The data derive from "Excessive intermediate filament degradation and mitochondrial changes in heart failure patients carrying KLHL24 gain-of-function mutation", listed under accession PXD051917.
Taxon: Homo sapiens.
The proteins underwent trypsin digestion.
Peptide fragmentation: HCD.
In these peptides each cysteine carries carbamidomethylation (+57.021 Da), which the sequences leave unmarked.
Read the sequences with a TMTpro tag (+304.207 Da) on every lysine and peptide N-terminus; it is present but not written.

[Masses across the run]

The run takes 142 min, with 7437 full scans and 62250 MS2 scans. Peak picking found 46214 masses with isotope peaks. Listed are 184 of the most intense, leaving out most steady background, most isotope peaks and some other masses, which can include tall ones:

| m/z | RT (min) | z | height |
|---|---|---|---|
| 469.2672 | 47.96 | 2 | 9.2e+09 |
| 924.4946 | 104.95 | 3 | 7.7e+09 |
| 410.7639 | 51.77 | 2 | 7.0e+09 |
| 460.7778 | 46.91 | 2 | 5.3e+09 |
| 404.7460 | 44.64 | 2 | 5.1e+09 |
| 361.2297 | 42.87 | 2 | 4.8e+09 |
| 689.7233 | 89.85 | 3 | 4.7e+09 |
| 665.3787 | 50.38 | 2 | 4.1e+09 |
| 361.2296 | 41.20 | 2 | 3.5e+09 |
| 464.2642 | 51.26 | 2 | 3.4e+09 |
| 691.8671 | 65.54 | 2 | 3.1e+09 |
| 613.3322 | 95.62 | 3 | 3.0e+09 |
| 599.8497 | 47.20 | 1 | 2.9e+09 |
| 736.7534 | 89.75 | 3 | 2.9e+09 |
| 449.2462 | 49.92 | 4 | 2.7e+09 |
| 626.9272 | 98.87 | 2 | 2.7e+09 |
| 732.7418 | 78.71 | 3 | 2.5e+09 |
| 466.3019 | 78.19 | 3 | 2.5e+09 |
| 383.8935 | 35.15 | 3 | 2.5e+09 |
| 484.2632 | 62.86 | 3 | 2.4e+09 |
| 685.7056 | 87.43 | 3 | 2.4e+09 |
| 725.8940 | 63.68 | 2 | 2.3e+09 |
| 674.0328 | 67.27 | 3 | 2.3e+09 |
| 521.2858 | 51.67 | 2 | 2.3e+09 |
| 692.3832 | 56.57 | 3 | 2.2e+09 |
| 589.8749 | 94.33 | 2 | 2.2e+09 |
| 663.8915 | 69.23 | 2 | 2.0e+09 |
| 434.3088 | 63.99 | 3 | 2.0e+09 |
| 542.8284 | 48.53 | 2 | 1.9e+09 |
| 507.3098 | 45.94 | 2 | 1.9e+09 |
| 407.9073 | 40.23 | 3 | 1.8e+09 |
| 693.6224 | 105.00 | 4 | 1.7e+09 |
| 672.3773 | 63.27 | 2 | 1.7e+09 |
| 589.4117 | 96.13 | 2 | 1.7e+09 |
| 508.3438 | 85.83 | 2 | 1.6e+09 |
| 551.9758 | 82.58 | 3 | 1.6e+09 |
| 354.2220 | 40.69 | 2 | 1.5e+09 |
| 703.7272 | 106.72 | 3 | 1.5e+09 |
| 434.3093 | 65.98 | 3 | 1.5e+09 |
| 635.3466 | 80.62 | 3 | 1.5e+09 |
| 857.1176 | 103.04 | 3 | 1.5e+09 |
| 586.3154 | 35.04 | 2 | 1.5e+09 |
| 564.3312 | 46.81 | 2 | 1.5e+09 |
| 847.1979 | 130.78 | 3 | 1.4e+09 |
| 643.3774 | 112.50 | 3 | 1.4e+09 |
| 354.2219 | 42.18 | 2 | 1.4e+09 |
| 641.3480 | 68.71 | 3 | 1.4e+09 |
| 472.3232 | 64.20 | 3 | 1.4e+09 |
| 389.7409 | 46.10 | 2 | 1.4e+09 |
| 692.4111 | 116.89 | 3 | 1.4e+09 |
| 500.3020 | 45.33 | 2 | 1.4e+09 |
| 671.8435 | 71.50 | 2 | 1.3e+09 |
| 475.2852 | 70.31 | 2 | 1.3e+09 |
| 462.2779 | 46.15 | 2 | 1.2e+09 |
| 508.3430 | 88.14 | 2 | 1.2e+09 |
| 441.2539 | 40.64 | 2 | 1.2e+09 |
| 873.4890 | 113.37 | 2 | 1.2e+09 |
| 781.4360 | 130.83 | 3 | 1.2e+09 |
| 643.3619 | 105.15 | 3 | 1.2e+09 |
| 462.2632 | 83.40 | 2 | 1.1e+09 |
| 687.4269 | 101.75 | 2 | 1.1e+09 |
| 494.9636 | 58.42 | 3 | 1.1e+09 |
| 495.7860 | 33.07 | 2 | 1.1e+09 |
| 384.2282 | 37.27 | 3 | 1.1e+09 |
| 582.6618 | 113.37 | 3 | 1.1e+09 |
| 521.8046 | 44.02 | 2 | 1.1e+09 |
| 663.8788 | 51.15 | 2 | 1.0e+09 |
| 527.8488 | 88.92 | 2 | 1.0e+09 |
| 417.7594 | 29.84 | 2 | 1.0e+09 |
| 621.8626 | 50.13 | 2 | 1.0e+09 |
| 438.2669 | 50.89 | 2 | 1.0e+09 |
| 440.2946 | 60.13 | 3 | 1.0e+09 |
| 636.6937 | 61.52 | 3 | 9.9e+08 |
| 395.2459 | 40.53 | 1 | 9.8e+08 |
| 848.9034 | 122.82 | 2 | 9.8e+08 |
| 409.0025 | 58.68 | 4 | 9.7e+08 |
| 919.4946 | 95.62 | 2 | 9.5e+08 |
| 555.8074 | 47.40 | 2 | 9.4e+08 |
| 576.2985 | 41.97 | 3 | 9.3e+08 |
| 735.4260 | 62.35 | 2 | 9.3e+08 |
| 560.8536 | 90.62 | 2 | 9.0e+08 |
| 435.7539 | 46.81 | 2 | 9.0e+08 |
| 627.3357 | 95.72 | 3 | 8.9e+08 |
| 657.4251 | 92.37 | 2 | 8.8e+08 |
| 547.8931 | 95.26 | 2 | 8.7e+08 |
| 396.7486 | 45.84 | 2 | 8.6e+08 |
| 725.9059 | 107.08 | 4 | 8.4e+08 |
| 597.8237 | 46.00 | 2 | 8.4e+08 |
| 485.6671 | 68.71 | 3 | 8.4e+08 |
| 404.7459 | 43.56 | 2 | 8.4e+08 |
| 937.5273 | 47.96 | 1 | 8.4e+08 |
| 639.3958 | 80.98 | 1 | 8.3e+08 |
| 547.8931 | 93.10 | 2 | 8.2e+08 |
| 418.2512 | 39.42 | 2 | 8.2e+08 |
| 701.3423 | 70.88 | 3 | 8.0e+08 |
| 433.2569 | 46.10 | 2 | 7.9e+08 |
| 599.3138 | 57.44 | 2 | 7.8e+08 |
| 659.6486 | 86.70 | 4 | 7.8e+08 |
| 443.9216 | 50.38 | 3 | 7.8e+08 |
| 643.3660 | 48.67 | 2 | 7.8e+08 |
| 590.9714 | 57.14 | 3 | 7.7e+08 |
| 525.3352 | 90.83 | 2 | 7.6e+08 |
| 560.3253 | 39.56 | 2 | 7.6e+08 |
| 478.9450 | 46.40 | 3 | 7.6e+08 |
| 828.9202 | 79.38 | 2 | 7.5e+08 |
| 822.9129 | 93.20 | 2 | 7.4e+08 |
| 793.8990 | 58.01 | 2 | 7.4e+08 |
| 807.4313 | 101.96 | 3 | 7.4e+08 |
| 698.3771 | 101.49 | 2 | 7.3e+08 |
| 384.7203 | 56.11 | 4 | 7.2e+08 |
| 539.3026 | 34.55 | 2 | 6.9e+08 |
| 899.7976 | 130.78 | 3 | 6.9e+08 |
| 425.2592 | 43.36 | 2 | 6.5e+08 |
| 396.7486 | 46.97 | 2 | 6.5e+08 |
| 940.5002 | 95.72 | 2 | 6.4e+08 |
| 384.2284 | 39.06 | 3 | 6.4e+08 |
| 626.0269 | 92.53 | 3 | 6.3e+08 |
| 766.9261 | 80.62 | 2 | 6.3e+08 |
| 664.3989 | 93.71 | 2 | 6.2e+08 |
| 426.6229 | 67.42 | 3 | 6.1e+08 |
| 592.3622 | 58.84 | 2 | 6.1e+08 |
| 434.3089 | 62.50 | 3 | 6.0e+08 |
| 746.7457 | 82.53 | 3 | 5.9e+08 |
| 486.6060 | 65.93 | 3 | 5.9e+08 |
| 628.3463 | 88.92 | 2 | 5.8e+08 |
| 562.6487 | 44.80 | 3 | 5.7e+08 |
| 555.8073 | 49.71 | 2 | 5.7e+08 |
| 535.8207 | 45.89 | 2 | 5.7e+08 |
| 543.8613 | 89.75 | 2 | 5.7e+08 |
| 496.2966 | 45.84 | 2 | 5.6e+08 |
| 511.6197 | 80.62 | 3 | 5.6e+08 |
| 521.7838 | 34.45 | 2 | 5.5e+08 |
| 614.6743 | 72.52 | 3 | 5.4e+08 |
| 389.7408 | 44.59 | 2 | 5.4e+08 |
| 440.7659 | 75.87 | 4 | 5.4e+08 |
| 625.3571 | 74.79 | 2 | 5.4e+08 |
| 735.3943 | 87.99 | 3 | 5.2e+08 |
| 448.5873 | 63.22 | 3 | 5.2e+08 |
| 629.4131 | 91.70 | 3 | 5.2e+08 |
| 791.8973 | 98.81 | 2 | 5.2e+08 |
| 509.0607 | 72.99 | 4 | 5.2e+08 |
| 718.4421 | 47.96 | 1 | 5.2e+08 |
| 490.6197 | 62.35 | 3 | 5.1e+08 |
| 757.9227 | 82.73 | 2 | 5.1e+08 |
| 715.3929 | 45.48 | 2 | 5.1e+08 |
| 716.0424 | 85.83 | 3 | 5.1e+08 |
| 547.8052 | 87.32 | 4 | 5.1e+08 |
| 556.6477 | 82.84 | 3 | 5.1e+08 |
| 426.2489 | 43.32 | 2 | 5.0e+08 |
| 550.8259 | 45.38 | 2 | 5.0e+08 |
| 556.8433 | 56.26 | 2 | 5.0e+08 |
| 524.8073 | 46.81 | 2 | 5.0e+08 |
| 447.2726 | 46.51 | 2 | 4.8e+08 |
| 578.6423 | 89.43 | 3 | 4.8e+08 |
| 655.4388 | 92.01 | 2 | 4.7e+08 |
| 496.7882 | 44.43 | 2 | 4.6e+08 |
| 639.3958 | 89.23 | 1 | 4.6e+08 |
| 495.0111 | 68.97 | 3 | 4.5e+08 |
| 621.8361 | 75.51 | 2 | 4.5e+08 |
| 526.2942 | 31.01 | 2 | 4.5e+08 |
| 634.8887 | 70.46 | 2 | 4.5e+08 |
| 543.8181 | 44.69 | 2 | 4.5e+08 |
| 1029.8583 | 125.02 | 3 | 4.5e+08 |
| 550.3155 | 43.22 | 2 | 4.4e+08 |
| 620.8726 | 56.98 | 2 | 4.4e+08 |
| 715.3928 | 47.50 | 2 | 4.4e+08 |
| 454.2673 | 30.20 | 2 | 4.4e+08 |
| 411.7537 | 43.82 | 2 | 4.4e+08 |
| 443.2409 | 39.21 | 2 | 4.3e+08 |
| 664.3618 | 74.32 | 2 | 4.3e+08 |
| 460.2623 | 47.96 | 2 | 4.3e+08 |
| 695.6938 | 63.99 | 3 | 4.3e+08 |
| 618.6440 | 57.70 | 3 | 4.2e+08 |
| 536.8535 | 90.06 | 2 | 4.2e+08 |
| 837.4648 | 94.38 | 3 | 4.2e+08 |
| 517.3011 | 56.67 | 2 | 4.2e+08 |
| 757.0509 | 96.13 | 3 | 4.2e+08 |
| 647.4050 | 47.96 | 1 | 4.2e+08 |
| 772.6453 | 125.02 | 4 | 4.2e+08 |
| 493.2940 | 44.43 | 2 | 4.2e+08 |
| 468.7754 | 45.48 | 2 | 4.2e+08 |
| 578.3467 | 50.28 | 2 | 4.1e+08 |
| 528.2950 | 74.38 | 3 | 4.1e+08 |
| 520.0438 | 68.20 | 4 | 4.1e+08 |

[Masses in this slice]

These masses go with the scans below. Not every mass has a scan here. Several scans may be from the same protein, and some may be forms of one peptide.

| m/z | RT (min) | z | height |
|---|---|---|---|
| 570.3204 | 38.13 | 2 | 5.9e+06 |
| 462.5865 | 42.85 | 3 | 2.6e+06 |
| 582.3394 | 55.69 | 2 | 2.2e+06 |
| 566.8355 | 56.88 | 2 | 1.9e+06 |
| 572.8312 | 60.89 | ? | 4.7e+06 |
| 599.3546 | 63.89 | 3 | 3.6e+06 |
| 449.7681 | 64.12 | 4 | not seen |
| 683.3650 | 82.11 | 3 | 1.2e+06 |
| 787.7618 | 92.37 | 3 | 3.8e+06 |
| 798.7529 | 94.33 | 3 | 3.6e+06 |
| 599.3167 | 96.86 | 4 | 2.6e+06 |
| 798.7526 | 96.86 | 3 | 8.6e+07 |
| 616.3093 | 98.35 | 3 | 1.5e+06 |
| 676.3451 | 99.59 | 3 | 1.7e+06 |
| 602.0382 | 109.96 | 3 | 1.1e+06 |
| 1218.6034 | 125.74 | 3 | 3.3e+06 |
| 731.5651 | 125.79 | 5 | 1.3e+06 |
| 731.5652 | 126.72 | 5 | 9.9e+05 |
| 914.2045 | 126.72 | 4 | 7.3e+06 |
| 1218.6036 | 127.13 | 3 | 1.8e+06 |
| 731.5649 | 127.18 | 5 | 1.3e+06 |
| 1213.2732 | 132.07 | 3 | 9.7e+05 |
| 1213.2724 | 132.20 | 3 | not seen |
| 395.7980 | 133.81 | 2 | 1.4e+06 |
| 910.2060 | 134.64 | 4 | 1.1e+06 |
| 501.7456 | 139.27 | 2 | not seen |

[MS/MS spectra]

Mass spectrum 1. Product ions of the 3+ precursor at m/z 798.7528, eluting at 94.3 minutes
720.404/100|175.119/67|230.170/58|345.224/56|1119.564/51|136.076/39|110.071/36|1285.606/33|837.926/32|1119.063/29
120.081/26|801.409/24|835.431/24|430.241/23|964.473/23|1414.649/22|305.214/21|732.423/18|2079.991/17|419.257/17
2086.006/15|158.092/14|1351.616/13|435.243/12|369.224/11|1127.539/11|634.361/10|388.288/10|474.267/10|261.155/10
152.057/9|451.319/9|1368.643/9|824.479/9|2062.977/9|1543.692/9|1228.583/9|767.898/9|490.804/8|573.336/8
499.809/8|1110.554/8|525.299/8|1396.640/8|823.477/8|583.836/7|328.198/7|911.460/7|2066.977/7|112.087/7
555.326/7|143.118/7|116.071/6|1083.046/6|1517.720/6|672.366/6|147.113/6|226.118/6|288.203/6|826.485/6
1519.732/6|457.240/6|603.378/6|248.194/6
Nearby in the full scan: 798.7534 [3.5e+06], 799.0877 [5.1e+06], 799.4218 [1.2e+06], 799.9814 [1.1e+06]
ID: NKEQ[Deamidated]GTYEDFVEGLR
Match confidence: 0.99
Source protein: Myosin light chain 4 (MYL4, P12829)
Explained peaks:
112.087  Imm-R-NH3
120.081  Imm-F
136.076  Imm-Y
158.092  y1-NH3
175.119  y1
288.203  y2
305.214  intact tag
328.198  y3-NH3
345.224  y3
419.257  b1
457.240  y4-NH3
474.267  y4
490.804  b3^2
555.326  b4^2
573.336  y5
583.836  b5^2
634.361  b6^2
720.404  y6
835.431  y7
837.926  b9^2
911.460  b10^2
964.473  y8
1127.539  y9
1228.583  y10
1285.606  y11
1396.640  y12-H2O
1414.649  y12
1543.692  y13

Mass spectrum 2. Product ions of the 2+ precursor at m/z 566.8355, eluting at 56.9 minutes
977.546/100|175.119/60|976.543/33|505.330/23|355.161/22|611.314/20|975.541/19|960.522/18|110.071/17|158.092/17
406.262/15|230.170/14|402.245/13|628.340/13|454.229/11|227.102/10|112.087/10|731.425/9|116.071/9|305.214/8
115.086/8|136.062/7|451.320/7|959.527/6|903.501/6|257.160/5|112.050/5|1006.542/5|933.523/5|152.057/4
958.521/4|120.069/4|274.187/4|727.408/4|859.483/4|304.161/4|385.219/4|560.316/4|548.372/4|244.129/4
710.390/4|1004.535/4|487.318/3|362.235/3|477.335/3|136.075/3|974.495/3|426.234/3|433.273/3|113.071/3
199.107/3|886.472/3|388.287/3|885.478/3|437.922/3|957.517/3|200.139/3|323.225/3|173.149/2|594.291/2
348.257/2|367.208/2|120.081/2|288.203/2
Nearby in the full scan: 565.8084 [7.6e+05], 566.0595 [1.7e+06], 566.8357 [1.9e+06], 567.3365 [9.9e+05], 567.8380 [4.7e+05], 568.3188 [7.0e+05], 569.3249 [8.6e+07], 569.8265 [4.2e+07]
ID: TVPEQVR
Match confidence: 0.98
Source protein: Intraflagellar transport protein 140 homolog (IFT140, Q96RY7)
Explained peaks:
112.087  Imm-R-NH3
158.092  y1-NH3
175.119  y1
257.160  y2-NH3
274.187  y2
305.214  intact tag
355.161  int(PEQ)
385.219  y3-NH3
402.245  y3
406.262  b1
454.229  int(VPEQ)
477.335  a2
487.318  b2-H2O
505.330  b2
611.314  y5-NH3
628.340  y5
727.408  y6
731.425  b4
859.483  b5

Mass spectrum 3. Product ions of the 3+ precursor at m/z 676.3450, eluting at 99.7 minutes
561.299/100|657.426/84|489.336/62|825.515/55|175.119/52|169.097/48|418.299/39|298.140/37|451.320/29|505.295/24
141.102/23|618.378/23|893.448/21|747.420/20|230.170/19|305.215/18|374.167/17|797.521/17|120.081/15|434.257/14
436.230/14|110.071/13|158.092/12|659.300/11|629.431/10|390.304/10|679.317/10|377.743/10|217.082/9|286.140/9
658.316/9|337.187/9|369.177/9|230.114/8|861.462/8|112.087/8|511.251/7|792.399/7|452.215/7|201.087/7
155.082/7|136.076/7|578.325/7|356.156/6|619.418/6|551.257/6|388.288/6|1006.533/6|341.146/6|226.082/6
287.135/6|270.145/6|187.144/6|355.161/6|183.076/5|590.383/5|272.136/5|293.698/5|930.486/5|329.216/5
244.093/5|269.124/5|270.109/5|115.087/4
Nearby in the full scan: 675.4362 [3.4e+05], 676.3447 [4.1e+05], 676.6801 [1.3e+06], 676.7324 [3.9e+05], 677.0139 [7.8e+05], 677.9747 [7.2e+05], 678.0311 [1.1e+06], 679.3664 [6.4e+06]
ID: EALENCITLQDFNR
Match confidence: 0.99
Source protein: Condensin complex subunit 3 (NCAPG, Q9BPX3)
Explained peaks:
112.087  Imm-R-NH3
120.081  Imm-F
158.092  y1-NH3
175.119  y1
272.136  y2-NH3
305.215  intact tag
434.257  b1
436.230  y3
505.295  b2
551.257  y4
590.383  a3
618.378  b3
679.317  y5
747.420  b4
792.399  y6
861.462  b5
893.448  y7
1006.533  y8

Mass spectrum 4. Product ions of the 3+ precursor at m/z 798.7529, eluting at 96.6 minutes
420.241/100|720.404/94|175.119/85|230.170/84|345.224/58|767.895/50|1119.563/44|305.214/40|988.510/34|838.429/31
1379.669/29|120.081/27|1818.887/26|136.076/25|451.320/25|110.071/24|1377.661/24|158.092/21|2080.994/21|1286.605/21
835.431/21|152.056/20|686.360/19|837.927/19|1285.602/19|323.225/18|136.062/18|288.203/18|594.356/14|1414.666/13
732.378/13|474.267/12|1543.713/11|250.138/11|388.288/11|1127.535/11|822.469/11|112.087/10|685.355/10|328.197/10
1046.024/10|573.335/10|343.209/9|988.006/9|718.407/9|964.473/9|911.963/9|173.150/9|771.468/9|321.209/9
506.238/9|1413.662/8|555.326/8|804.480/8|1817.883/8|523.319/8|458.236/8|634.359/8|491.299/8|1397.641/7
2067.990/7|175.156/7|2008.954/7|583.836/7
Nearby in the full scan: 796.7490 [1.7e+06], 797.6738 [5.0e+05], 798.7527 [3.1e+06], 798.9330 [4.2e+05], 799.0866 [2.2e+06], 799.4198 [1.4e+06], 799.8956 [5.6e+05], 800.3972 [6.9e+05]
Same precursor as scan 1, but 2 min later. A modification may sit on another residue here, which would move the fragments between the two sites. The peaks in common include scan 1's y3, y4, y5, y6, y7, y8, y9 and y11.
ID: N[Deamidated]KEQGTYEDFVEGLR
Match confidence: 0.99
Source protein: Myosin light chain 4 (MYL4, P12829)
Explained peaks:
112.087  Imm-R-NH3
120.081  Imm-F
136.076  Imm-Y
158.092  y1-NH3
175.119  y1
288.203  y2
305.214  intact tag
328.197  y3-NH3
345.224  y3
420.241  b1
474.267  y4
491.299  b3^2
555.326  b4^2
573.335  y5
583.836  b5^2
634.359  b6^2
720.404  y6
835.431  y7
837.927  b9^2
838.429  b9^2 M+1
964.473  y8
988.006  y14^2
1127.535  y9
1285.602  y11
1286.605  y11 M+1
1413.662  y12
1414.666  y12 M+1

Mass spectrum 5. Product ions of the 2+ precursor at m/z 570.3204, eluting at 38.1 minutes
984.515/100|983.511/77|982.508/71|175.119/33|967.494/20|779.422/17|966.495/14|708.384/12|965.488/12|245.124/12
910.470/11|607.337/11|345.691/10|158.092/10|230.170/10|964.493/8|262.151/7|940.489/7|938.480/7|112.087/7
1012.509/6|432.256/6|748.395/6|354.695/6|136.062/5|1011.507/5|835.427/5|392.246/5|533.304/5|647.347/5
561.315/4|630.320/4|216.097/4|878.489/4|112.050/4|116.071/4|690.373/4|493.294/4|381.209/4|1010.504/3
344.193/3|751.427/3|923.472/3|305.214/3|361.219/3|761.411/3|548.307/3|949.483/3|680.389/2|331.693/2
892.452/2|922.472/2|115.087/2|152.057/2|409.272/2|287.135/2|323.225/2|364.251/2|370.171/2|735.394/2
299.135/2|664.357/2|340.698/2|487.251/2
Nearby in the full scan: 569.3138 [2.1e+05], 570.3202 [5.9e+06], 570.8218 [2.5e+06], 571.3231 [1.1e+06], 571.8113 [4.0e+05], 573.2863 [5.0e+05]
ID: STNTAVSR
Match confidence: 0.99
Source protein: Arginine and glutamate-rich protein 1 (ARGLU1, Q9NWB6)
Explained peaks:
112.087  Imm-R-NH3
158.092  y1-NH3
175.119  y1
245.124  y2-NH3
262.151  y2
287.135  int(NTA)
305.214  intact tag
344.193  y3-NH3
361.219  y3
364.251  a1
392.246  b1
432.256  y4
493.294  b2
533.304  y5
561.315  p-H2O^2
607.337  b3
630.320  y6-NH3
647.347  y6
680.389  a4
690.373  b4-H2O
708.384  b4
748.395  y7
751.427  a5
761.411  b5-H2O
779.422  b5
878.489  b6

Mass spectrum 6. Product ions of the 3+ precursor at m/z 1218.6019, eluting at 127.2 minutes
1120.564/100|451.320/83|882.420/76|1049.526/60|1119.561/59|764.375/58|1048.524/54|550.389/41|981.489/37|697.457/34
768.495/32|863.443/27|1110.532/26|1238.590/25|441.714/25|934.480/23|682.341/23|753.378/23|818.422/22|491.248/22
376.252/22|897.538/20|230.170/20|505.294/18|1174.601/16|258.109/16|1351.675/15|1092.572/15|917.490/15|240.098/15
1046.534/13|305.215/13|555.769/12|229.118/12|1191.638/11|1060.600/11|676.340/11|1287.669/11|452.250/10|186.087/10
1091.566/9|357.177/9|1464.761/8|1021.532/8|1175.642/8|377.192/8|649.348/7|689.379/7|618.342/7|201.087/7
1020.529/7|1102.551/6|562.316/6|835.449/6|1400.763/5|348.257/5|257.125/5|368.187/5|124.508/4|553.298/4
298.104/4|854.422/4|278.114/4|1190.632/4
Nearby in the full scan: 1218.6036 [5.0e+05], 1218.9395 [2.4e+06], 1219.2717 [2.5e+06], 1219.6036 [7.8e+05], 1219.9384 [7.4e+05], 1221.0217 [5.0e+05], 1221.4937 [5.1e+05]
ID: M[Oxidation]TEAEVEQLLAGQEDANGCINYEAFVK
Match confidence: 0.99
Source protein: Myosin light chain 4 (MYL4, P12829)
Explained peaks:
257.125  int(AGQ)
305.215  intact tag
357.177  int(VEQ)
451.320  y1
452.250  b1
550.389  y2
553.298  b2
618.342  b3-CH4SO
682.341  b3
689.379  b4-CH4SO
697.457  y3
753.378  b4
768.495  y4
818.422  b5-CH4SO
854.422  a5
882.420  b5
897.538  y5
917.490  b6-CH4SO
981.489  b6
1046.534  b7-CH4SO
1060.600  y6
1110.532  b7
1238.590  b8
1287.669  b9-CH4SO
1351.675  b9
1400.763  b10-CH4SO
1464.761  b10

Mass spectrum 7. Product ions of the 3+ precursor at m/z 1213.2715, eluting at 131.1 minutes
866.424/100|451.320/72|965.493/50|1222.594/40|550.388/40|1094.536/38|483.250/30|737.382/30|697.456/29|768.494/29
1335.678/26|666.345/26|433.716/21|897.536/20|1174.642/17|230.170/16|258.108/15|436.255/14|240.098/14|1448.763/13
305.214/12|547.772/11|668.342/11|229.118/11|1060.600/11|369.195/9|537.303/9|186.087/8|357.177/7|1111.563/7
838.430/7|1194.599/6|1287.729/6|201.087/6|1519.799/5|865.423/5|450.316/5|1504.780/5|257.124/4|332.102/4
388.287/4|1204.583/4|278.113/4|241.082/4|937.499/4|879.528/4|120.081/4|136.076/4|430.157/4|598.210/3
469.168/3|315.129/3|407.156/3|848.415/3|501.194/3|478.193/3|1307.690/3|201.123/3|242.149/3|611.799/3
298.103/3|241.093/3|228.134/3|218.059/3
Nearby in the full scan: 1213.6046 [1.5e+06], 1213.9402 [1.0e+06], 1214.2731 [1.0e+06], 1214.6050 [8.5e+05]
Compared with scan 6, this peptide measures about 15.99 Da lighter. The peaks in common include scan 6's y1, y2, y3, y4, y5 and y6. Moved by the same mass: that scan's b1 to 436.255, b2 to 537.303, b3 to 666.345, b4 to 737.382, b5 to 866.424.
ID: MTEAEVEQLLAGQEDANGCINYEAFVK
Match confidence: 0.99
Source protein: Myosin light chain 4 (MYL4, P12829)
Explained peaks:
120.081  Imm-F
136.076  Imm-Y
186.087  int(GQ)
201.087  int(EA)
201.123  int(EV-CO)
218.059  int(GC)
228.134  int(IN)
229.118  int(EV)
240.098  int(EQ-H2O)
242.149  int(QL)
257.124  int(AGQ)
258.108  int(EQ)
278.113  int(NY)
305.214  intact tag
315.129  int(GQE)
332.102  int(NGC)
357.177  int(VEQ)
407.156  int(NYE)
430.157  int(GQED)
436.255  b1
451.320  y1
478.193  int(NYEA)
537.303  b2
550.388  y2
666.345  b3
697.456  y3
737.382  b4
768.494  y4
838.430  a5
848.415  b5-H2O
866.424  b5
879.528  y5-H2O
897.536  y5
937.499  a6
965.493  b6
1060.600  y6
1094.536  b7
1174.642  y7
1194.599  a8
1204.583  b8-H2O
1222.594  b8
1287.729  y8
1307.690  a9
1335.678  b9
1448.763  b10
1504.780  y10
1519.799  b11

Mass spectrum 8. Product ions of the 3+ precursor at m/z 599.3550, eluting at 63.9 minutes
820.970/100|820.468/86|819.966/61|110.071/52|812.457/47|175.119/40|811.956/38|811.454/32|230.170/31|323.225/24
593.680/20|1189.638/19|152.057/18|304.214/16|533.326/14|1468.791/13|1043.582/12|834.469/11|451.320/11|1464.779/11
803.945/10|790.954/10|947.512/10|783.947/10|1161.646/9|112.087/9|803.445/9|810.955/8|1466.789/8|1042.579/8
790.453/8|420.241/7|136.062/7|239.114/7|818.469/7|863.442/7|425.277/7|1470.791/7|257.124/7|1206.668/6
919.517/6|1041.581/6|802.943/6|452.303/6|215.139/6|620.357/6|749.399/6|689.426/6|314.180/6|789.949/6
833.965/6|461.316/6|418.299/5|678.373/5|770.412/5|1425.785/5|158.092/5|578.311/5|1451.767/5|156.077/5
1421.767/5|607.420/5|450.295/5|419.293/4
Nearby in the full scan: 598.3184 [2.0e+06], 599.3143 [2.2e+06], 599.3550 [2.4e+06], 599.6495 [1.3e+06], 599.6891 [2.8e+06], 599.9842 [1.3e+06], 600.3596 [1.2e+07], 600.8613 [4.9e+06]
ID: RVEEELEKR
Match confidence: 0.95
Source protein: Arginine and glutamate-rich protein 1 (ARGLU1, Q9NWB6)
Explained peaks:
112.087  Imm-R-NH3
158.092  y1-NH3
175.119  y1
304.214  y2^2
425.277  y4^2
461.316  b1
593.680  p-NH3^3
607.420  y2
689.426  b3
818.469  b4
919.517  a5
947.512  b5
1042.579  b6-H2O
1161.646  a7
1189.638  b7

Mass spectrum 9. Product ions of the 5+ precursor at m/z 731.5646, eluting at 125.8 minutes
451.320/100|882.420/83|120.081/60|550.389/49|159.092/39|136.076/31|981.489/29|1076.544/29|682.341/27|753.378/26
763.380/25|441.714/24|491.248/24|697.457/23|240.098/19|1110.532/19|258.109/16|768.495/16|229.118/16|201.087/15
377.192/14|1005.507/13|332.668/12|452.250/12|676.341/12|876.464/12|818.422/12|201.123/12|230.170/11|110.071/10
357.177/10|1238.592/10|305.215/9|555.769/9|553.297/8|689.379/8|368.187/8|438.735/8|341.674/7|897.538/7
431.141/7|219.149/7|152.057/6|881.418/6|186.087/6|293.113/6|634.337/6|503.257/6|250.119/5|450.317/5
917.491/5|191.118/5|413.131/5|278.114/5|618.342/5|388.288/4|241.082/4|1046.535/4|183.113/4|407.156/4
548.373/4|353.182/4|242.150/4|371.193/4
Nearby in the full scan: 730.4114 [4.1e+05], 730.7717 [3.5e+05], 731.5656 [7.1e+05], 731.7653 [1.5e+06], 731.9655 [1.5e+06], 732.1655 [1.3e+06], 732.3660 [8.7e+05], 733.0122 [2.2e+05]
Same neutral mass as scan 6, at another charge. The peaks in common include that scan's b6, b7, b8, y1, y2, y3, y4 and y5.
ID: M[Oxidation]TEAEVEQLLAGQEDANGCINYEAFVK
Match confidence: 0.99
Source protein: Myosin light chain 4 (MYL4, P12829)
Explained peaks:
120.081  Imm-F
136.076  Imm-Y
186.087  int(GQ)
201.087  int(EA)
201.123  int(EV-CO)
229.118  int(EV)
240.098  int(EQ-H2O)
242.150  int(QL)
250.119  int(NY-CO)
258.109  int(EQ)
278.114  int(NY)
293.113  int(YE)
305.215  intact tag
353.182  int(EQL-H2O)
357.177  int(VEQ)
371.193  int(EQL)
407.156  int(NYE)
451.320  y1
452.250  b1
550.389  y2
553.297  b2
618.342  b3-CH4SO
682.341  b3
689.379  b4-CH4SO
697.457  y3
753.378  b4
768.495  y4
818.422  b5-CH4SO
882.420  b5
897.538  y5
917.491  b6-CH4SO
981.489  b6
1046.535  b7-CH4SO
1110.532  b7
1238.592  b8

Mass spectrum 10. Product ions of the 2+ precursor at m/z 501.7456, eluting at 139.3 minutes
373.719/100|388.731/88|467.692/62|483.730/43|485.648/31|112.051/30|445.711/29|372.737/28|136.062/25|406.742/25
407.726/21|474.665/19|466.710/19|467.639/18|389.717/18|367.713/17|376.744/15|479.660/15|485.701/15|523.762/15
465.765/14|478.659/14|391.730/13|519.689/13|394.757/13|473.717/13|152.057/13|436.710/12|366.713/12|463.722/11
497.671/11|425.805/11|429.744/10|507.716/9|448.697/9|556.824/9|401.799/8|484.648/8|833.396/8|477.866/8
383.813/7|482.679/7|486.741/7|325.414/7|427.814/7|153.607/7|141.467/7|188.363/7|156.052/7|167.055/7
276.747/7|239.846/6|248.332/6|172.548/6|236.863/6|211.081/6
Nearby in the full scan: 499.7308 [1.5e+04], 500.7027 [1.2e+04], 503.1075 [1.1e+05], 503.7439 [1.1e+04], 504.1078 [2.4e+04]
ID: none found

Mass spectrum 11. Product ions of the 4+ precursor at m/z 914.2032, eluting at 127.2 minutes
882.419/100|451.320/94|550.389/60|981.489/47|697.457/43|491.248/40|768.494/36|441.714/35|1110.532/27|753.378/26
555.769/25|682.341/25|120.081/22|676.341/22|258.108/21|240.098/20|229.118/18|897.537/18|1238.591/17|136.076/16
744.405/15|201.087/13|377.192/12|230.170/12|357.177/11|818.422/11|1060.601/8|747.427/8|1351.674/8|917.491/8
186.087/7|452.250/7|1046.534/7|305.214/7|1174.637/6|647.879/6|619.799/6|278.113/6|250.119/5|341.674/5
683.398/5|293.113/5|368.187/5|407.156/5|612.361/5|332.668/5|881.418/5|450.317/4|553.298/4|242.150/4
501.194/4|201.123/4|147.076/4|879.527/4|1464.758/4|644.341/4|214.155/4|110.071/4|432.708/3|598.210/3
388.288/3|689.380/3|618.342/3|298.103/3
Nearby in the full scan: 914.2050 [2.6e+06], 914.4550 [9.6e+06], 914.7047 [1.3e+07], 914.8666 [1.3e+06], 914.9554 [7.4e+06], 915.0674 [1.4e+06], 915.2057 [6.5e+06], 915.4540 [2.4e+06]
The same neutral mass as scan 6, in a different charge state and at about the same time. Recurring here: that scan's b9, b10, y1, y2, y3, y4, y5 and y6.
ID: M[Oxidation]TEAEVEQLLAGQEDANGCINYEAFVK
Match confidence: 0.99
Source protein: Myosin light chain 4 (MYL4, P12829)
Explained peaks:
120.081  Imm-F
136.076  Imm-Y
186.087  int(GQ)
201.087  int(EA)
201.123  int(EV-CO)
214.155  int(QL-CO)
229.118  int(EV)
240.098  int(EQ-H2O)
242.150  int(QL)
250.119  int(NY-CO)
258.108  int(EQ)
278.113  int(NY)
293.113  int(YE)
305.214  intact tag
357.177  int(VEQ)
407.156  int(NYE)
451.320  y1
452.250  b1
550.389  y2
553.298  b2
618.342  b3-CH4SO
682.341  b3
689.380  b4-CH4SO
697.457  y3
753.378  b4
768.494  y4
818.422  b5-CH4SO
879.527  y5-H2O
882.419  b5
897.537  y5
917.491  b6-CH4SO
981.489  b6
1046.534  b7-CH4SO
1060.601  y6
1110.532  b7
1174.637  y7
1238.591  b8
1351.674  b9
1464.758  b10

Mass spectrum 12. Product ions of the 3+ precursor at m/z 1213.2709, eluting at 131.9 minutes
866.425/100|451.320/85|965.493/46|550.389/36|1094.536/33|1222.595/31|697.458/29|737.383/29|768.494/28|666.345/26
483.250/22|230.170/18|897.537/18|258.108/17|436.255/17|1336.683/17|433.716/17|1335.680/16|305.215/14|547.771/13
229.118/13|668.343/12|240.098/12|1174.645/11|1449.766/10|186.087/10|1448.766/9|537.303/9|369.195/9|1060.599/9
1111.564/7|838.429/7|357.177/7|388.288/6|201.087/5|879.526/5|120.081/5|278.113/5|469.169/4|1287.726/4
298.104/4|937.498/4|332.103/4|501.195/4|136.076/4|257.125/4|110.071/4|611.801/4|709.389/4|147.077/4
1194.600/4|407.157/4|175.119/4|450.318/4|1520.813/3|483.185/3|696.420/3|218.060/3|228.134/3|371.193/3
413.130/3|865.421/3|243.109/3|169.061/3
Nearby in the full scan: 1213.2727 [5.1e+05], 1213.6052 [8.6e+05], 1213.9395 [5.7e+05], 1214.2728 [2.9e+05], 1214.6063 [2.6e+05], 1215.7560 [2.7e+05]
The same precursor as scan 7. Recurring here: scan 7's y1, y2, y3, y4, y5, y6, y7 and y8.
ID: MTEAEVEQLLAGQEDANGCINYEAFVK
Match confidence: 0.99
Source protein: Myosin light chain 4 (MYL4, P12829)
Explained peaks:
120.081  Imm-F
136.076  Imm-Y
186.087  int(GQ)
201.087  int(EA)
218.060  int(GC)
228.134  int(IN)
229.118  int(EV)
240.098  int(EQ-H2O)
243.109  int(ANG)
257.125  int(AGQ)
258.108  int(EQ)
278.113  int(NY)
305.215  intact tag
332.103  int(NGC)
357.177  int(VEQ)
371.193  int(EQL)
407.157  int(NYE)
436.255  b1
451.320  y1
537.303  b2
550.389  y2
666.345  b3
697.458  y3
709.389  a4
737.383  b4
768.494  y4
838.429  a5
866.425  b5
879.526  y5-H2O
897.537  y5
937.498  a6
965.493  b6
1060.599  y6
1094.536  b7
1174.645  y7
1194.600  a8
1222.595  b8
1287.726  y8
1335.680  b9
1336.683  b9 M+1
1448.766  b10
1449.766  b10 M+1

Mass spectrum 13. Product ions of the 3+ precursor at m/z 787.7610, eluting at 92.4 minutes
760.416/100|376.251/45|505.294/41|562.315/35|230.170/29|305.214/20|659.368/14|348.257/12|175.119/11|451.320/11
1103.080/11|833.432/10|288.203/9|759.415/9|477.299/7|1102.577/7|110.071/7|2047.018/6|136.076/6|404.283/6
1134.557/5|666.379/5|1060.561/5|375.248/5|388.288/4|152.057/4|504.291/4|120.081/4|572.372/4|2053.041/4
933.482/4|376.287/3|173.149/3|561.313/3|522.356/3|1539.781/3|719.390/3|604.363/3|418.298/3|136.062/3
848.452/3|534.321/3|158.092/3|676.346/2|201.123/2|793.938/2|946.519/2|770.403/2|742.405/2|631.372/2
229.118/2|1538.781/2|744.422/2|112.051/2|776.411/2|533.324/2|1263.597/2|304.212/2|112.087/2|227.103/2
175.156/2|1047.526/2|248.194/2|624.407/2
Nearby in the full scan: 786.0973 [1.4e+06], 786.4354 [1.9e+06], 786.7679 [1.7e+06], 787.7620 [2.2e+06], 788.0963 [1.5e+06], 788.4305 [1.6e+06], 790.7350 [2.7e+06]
ID: VFDKESNGTVMGAELR
Match confidence: 0.90
Source protein: Myosin light chain 4 (MYL4, P12829)
Explained peaks:
112.087  Imm-R-NH3
120.081  Imm-F
158.092  y1-NH3
175.119  y1
288.203  y2
305.214  intact tag
376.287  a1
404.283  b1
666.379  b3
676.346  y6
793.938  b9^2
848.452  y13^2
933.482  y9
1047.526  y10
1134.557  y11
1263.597  y12

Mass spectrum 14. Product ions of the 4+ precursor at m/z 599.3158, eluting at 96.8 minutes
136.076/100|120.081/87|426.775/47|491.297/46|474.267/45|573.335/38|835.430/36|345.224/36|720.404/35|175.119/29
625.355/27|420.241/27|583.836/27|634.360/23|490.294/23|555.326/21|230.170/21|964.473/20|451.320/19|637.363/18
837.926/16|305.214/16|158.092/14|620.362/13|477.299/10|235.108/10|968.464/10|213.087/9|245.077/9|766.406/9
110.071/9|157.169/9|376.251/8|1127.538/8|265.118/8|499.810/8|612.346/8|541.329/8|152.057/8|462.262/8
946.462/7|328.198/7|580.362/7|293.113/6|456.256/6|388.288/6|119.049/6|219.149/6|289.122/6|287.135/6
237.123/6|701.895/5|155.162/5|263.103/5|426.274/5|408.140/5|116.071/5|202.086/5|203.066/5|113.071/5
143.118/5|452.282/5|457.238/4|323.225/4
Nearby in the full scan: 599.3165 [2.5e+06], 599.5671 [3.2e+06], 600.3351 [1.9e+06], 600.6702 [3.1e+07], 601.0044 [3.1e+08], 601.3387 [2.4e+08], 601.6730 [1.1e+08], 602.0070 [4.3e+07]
Same neutral mass as scan 1, in a different charge state, but 3 min later. A modification may sit on another residue here, which would move the fragments between the two sites. Recurring here: scan 1's y1, y3, y4, y5, y6, y7, y8 and y9.
ID: N[Deamidated]KEQGTYEDFVEGLR
Match confidence: 0.99
Source protein: Myosin light chain 4 (MYL4, P12829)
Explained peaks:
120.081  Imm-F
136.076  Imm-Y
158.092  y1-NH3
175.119  y1
235.108  int(DF-CO)
237.123  int(TY-CO)
245.077  int(ED)
263.103  int(DF)
265.118  int(TY)
287.135  int(QGT)
293.113  int(YE)
305.214  intact tag
328.198  y3-NH3
345.224  y3
408.140  int(YED)
420.241  b1
426.775  b2^2
456.256  y4-H2O
457.238  y4-NH3
474.267  y4
491.297  b3^2
555.326  b4^2
573.335  y5
583.836  b5^2
625.355  b6-H2O^2
634.360  b6^2
720.404  y6
835.430  y7
837.926  b9^2
946.462  y8-H2O
964.473  y8
1127.538  y9

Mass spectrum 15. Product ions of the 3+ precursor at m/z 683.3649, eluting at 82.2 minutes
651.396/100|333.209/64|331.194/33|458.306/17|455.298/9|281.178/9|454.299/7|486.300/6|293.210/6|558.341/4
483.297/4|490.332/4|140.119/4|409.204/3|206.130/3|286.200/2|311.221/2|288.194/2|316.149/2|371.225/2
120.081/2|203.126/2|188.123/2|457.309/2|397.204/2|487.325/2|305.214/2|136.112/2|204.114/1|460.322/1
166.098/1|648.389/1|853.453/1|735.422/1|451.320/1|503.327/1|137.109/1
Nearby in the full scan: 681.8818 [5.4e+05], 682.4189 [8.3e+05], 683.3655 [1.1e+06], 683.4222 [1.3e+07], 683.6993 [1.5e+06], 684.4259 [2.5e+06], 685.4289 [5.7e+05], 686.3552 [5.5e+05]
ID: ETLSFNEQETNK
Match confidence: 0.90
Source protein: Intraflagellar transport protein 140 homolog (IFT140, Q96RY7)
Explained peaks:
120.081  Imm-F
305.214  intact tag
451.320  y1
648.389  b3
735.422  b4

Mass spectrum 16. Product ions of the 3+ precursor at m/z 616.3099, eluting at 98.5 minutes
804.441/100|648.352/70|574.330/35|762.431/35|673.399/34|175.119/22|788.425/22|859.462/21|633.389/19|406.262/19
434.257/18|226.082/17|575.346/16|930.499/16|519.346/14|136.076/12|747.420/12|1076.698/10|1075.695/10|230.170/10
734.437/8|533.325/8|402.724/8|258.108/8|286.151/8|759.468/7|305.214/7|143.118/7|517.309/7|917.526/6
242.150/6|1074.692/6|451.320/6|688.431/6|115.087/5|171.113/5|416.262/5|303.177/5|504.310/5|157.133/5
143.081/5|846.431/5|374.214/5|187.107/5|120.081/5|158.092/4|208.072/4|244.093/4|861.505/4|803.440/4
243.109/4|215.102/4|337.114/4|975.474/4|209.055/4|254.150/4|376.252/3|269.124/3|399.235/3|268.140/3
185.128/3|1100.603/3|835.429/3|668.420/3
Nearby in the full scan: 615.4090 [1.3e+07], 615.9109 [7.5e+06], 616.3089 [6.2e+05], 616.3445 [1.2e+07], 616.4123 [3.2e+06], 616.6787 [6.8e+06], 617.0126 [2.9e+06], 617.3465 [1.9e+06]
ID: EQGTYEDFVEGLR
Match confidence: 0.55
Competing matches: anything else - 0.45
Source protein: Myosin light chain 4 (MYL4, P12829), if the peptide is right
Explained peaks:
120.081  Imm-F
136.076  Imm-Y
158.092  y1-NH3
175.119  y1
305.214  intact tag
406.262  a1
434.257  b1
835.429  y7
Looks chimeric with: EVDVGLAADVGTLQR/3 at m/z 616.34, with y2 303.177, y3 416.262, y4 517.309, b2 533.325, y5 574.330, b3 648.352, y6 673.399, b4 747.420, y7 788.425, b5 804.441, y8 859.462, b6 917.526, y9 930.499, y11 1100.603

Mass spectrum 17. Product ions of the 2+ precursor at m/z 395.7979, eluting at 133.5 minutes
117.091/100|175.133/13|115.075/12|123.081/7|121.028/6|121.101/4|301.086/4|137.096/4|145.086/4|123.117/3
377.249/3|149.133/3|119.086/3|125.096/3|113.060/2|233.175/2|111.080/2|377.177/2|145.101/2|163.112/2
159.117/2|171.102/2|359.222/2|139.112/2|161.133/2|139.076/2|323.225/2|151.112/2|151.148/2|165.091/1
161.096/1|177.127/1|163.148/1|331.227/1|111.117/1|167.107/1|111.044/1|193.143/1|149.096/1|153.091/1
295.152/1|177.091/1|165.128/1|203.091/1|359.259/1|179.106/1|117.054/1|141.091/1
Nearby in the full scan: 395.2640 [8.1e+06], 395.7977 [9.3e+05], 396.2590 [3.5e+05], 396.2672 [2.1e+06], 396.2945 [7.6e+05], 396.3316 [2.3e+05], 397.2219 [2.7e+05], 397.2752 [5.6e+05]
ID: not identified

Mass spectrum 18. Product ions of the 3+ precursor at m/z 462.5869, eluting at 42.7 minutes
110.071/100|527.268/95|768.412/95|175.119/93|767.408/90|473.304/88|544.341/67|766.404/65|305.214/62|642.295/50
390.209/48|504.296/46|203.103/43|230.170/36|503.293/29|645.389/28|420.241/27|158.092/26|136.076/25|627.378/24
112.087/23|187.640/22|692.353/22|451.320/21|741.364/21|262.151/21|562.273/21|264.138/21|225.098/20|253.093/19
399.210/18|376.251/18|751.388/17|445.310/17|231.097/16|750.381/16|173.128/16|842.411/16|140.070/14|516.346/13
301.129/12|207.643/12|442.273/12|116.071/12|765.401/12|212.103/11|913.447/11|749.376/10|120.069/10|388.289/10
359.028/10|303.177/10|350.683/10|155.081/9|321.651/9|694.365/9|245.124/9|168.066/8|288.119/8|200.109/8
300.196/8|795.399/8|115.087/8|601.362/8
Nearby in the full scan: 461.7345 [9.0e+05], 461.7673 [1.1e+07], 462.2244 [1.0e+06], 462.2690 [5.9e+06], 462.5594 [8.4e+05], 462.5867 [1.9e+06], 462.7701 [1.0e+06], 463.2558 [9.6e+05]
ID: PAATVDHSQR
Match confidence: 0.99
Source protein: CCR4-NOT transcription complex subunit 7 (CNOT7, Q9UIV1)
Explained peaks:
110.071  Imm-H
112.087  Imm-R-NH3
158.092  y1-NH3
175.119  y1
225.098  int(HS)
253.093  int(DH)
264.138  y4^2
303.177  y2
305.214  intact tag
321.651  y5^2
390.209  y3
445.310  a2
473.304  b2
516.346  a3
527.268  y4
544.341  b3
627.378  b4-H2O
642.295  y5
645.389  b4
741.364  y6
842.411  y7
913.447  y8

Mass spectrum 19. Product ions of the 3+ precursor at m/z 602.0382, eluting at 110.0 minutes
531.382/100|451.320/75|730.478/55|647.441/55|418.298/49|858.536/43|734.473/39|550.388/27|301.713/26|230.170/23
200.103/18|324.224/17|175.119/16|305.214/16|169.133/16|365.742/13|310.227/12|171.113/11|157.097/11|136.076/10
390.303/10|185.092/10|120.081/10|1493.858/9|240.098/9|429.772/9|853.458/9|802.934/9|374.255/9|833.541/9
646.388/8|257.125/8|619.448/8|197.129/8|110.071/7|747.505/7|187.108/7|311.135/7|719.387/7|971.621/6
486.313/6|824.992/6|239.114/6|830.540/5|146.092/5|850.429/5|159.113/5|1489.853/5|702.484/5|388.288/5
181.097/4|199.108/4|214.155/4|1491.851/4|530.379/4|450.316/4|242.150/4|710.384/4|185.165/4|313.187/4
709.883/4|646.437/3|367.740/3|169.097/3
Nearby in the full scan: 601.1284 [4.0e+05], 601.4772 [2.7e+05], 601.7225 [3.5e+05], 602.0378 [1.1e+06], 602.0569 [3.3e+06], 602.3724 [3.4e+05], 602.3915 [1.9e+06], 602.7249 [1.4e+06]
ID: no peptide assigned
Part of the spectrum fits: LLAQQLVSPVK/3 at m/z 602.06, with y1 451.320, b2 531.382, y2 550.388, y3 647.441, b4 730.478, y4 734.473, y5 833.541, b5 858.536, b6 971.621

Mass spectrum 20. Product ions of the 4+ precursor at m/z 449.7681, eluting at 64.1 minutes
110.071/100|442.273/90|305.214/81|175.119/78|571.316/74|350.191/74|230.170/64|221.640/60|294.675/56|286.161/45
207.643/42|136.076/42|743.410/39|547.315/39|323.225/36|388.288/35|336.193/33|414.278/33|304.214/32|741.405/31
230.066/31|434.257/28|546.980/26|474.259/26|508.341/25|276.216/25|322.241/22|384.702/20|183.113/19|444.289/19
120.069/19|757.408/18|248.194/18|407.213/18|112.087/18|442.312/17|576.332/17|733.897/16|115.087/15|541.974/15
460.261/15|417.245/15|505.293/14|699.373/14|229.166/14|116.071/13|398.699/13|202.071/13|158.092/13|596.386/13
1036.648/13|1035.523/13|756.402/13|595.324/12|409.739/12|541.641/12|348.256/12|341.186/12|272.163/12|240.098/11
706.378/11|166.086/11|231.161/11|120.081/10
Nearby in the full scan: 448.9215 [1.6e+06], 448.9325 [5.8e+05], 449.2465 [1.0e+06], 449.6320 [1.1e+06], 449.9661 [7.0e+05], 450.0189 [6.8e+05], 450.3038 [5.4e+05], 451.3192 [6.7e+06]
ID: RVEEELEKR
Match confidence: 0.80
Competing matches: RVEEEEIKR - 0.05; anything else - 0.15
Different peptides fit this precursor.
Source protein: Arginine and glutamate-rich protein 1 (ARGLU1, Q9NWB6), if the peptide is right
Explained peaks, assuming the first:
112.087  Imm-R-NH3
158.092  y1-NH3
175.119  y1
231.161  b1^2
304.214  y2^2
305.214  intact tag
409.739  b4^2
474.259  b5^2
595.324  b7^2

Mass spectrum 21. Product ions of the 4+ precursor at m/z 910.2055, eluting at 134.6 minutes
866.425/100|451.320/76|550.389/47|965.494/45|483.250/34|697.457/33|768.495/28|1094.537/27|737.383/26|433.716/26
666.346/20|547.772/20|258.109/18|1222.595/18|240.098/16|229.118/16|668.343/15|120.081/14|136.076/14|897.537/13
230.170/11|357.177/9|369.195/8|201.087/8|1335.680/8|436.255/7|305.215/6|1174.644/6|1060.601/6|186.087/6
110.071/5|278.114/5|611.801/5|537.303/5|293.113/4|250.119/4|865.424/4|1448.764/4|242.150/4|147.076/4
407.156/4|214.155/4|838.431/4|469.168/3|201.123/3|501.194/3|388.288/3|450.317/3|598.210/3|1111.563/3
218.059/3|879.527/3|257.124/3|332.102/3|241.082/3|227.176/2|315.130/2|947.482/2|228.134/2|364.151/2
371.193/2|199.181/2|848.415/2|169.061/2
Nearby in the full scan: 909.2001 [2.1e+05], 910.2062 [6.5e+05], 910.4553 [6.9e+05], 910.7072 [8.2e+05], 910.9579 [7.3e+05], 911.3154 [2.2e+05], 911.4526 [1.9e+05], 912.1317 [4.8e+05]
Same neutral mass as scan 7, in a different charge state, but 3 min later. Shared peaks include that scan's b10, y1, y2, y3, y4, y5, y6 and y7.
ID: MTEAEVEQLLAGQEDANGCINYEAFVK
Match confidence: 0.99
Source protein: Myosin light chain 4 (MYL4, P12829)
Explained peaks:
120.081  Imm-F
136.076  Imm-Y
186.087  int(GQ)
199.181  int(LL-CO)
201.087  int(EA)
201.123  int(EV-CO)
214.155  int(QL-CO)
218.059  int(GC)
227.176  int(LL)
228.134  int(IN)
229.118  int(EV)
240.098  int(EQ-H2O)
242.150  int(QL)
250.119  int(NY-CO)
257.124  int(AGQ)
258.109  int(EQ)
278.114  int(NY)
293.113  int(YE)
305.215  intact tag
315.130  int(GQE)
332.102  int(NGC)
357.177  int(VEQ)
364.151  int(YEA)
371.193  int(EQL)
407.156  int(NYE)
436.255  b1
451.320  y1
537.303  b2
550.389  y2
666.346  b3
697.457  y3
737.383  b4
768.495  y4
838.431  a5
848.415  b5-H2O
866.425  b5
879.527  y5-H2O
897.537  y5
947.482  b6-H2O
965.494  b6
1060.601  y6
1094.537  b7
1174.644  y7
1222.595  b8
1335.680  b9
1448.764  b10

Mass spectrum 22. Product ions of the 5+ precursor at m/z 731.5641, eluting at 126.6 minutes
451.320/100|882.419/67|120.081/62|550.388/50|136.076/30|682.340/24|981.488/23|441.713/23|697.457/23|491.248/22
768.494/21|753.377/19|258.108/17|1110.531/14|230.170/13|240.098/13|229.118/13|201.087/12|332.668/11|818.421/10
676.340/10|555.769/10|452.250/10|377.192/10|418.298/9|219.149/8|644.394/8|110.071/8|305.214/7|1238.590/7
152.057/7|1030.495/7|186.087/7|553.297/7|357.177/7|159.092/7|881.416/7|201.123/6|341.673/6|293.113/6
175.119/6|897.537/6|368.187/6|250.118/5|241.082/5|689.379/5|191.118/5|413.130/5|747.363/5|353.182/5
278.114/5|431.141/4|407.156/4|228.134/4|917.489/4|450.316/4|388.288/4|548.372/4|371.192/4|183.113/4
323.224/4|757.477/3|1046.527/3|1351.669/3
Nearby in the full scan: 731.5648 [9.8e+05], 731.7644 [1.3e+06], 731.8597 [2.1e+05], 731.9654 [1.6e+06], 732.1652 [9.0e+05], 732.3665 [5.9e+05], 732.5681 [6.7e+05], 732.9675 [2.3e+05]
The same neutral mass as scan 6, in a different charge state. The peaks in common include scan 6's b7, b8, b9, y1, y2, y3, y4 and y5.
ID: M[Oxidation]TEAEVEQLLAGQEDANGCINYEAFVK
Match confidence: 0.99
Source protein: Myosin light chain 4 (MYL4, P12829)
Explained peaks:
120.081  Imm-F
136.076  Imm-Y
186.087  int(GQ)
201.087  int(EA)
201.123  int(EV-CO)
228.134  int(IN)
229.118  int(EV)
240.098  int(EQ-H2O)
250.118  int(NY-CO)
258.108  int(EQ)
278.114  int(NY)
293.113  int(YE)
305.214  intact tag
353.182  int(EQL-H2O)
357.177  int(VEQ)
371.192  int(EQL)
407.156  int(NYE)
451.320  y1
452.250  b1
550.388  y2
553.297  b2
682.340  b3
689.379  b4-CH4SO
697.457  y3
753.377  b4
768.494  y4
818.421  b5-CH4SO
882.419  b5
897.537  y5
917.489  b6-CH4SO
981.488  b6
1046.527  b7-CH4SO
1110.531  b7
1238.590  b8
1351.669  b9
Looks chimeric with: LPELEEFPWTEGDVAR/3 at m/z 731.38, with y1 175.119, b3 644.394, y7 747.363, b4 757.477, y9 1030.495

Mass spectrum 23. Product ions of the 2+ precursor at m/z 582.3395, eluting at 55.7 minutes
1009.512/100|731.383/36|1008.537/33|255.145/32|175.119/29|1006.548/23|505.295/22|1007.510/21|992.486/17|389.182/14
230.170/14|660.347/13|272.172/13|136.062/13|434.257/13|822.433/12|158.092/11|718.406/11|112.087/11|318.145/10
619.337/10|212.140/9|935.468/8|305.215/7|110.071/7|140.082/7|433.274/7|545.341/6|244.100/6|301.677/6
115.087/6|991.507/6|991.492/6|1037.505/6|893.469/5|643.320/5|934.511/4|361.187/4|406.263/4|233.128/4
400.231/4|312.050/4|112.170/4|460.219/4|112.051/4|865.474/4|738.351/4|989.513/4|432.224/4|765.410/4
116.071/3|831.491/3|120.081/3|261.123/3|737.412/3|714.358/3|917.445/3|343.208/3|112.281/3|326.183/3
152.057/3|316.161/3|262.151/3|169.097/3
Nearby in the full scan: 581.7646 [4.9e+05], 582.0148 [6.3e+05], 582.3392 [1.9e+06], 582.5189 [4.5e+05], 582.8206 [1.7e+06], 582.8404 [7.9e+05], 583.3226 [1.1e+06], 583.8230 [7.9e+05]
ID: QGEVLASR
Match confidence: 0.90
Source protein: Condensin-2 complex subunit H2 (NCAPH2, Q6IBW4)
Explained peaks:
112.087  Imm-R-NH3
158.092  y1-NH3
175.119  y1
262.151  y2
305.215  intact tag
316.161  y3-NH3
433.274  b1
545.341  y5
619.337  b3
718.406  b4
831.491  b5
Looks chimeric with: EAPYGAPR/2 at m/z 582.82, with y2 272.172, y3 343.208, y4 400.231, b2 505.295, y6 660.347, y7 731.383, b4 765.410, b5 822.433, b6 893.469

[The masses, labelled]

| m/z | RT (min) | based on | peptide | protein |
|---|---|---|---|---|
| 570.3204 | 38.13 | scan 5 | STNTAVSR | ARGLU1 |
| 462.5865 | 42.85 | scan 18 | PAATVDHSQR | CNOT7 |
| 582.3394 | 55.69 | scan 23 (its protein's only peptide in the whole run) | QGEVLASR | NCAPH2 (rests on one peptide) |
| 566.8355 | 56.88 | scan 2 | TVPEQVR | IFT140 |
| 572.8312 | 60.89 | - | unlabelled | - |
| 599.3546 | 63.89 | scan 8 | RVEEELEKR | ARGLU1 |
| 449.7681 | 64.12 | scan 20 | RVEEELEKR (uncertain) | ARGLU1, if the peptide is right |
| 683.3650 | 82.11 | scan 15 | ETLSFNEQETNK | IFT140 |
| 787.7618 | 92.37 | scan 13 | VFDKESNGTVMGAELR | MYL4 |
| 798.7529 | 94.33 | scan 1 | NKEQ[Deamidated]GTYEDFVEGLR | MYL4 |
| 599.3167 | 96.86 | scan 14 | N[Deamidated]KEQGTYEDFVEGLR | MYL4 |
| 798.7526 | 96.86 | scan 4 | N[Deamidated]KEQGTYEDFVEGLR | MYL4 |
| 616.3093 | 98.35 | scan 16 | EQGTYEDFVEGLR (uncertain) | MYL4, if the peptide is right |
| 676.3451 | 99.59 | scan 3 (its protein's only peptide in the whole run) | EALENCITLQDFNR | NCAPG (rests on one peptide) |
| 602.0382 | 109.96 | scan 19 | unlabelled | - |
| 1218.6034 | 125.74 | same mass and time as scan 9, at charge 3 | M[Oxidation]TEAEVEQLLAGQEDANGCINYEAFVK | MYL4 |
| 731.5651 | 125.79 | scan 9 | M[Oxidation]TEAEVEQLLAGQEDANGCINYEAFVK | MYL4 |
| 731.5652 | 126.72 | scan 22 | M[Oxidation]TEAEVEQLLAGQEDANGCINYEAFVK | MYL4 |
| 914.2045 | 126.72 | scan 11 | M[Oxidation]TEAEVEQLLAGQEDANGCINYEAFVK | MYL4 |
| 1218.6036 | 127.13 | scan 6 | M[Oxidation]TEAEVEQLLAGQEDANGCINYEAFVK | MYL4 |
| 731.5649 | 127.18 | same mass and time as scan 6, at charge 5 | M[Oxidation]TEAEVEQLLAGQEDANGCINYEAFVK | MYL4 |
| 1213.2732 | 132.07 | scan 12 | MTEAEVEQLLAGQEDANGCINYEAFVK | MYL4 |
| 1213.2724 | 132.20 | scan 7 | MTEAEVEQLLAGQEDANGCINYEAFVK | MYL4 |
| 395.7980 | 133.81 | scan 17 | unlabelled | - |
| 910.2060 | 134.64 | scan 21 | MTEAEVEQLLAGQEDANGCINYEAFVK | MYL4 |
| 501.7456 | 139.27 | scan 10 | unlabelled | - |

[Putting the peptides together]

- Scans 1, 4, 6, 7, 9, 11, 12, 13, 14, 21 and 22: 3 peptides of Myosin light chain 4 (MYL4, P12829). These scans cover residues 126-156 and 166-192 of its 197 residues. Scan 16 may belong here too.
- Scans 2 and 15: 2 peptides of Intraflagellar transport protein 140 homolog (IFT140, Q96RY7). These scans cover residues 623-634 and 1434-1440 of its 1462 residues.
- Scans 5 and 8: 2 peptides of Arginine and glutamate-rich protein 1 (ARGLU1, Q9NWB6). These scans cover residues 60-67 and 141-149 of its 273 residues. Scan 20 may belong here too.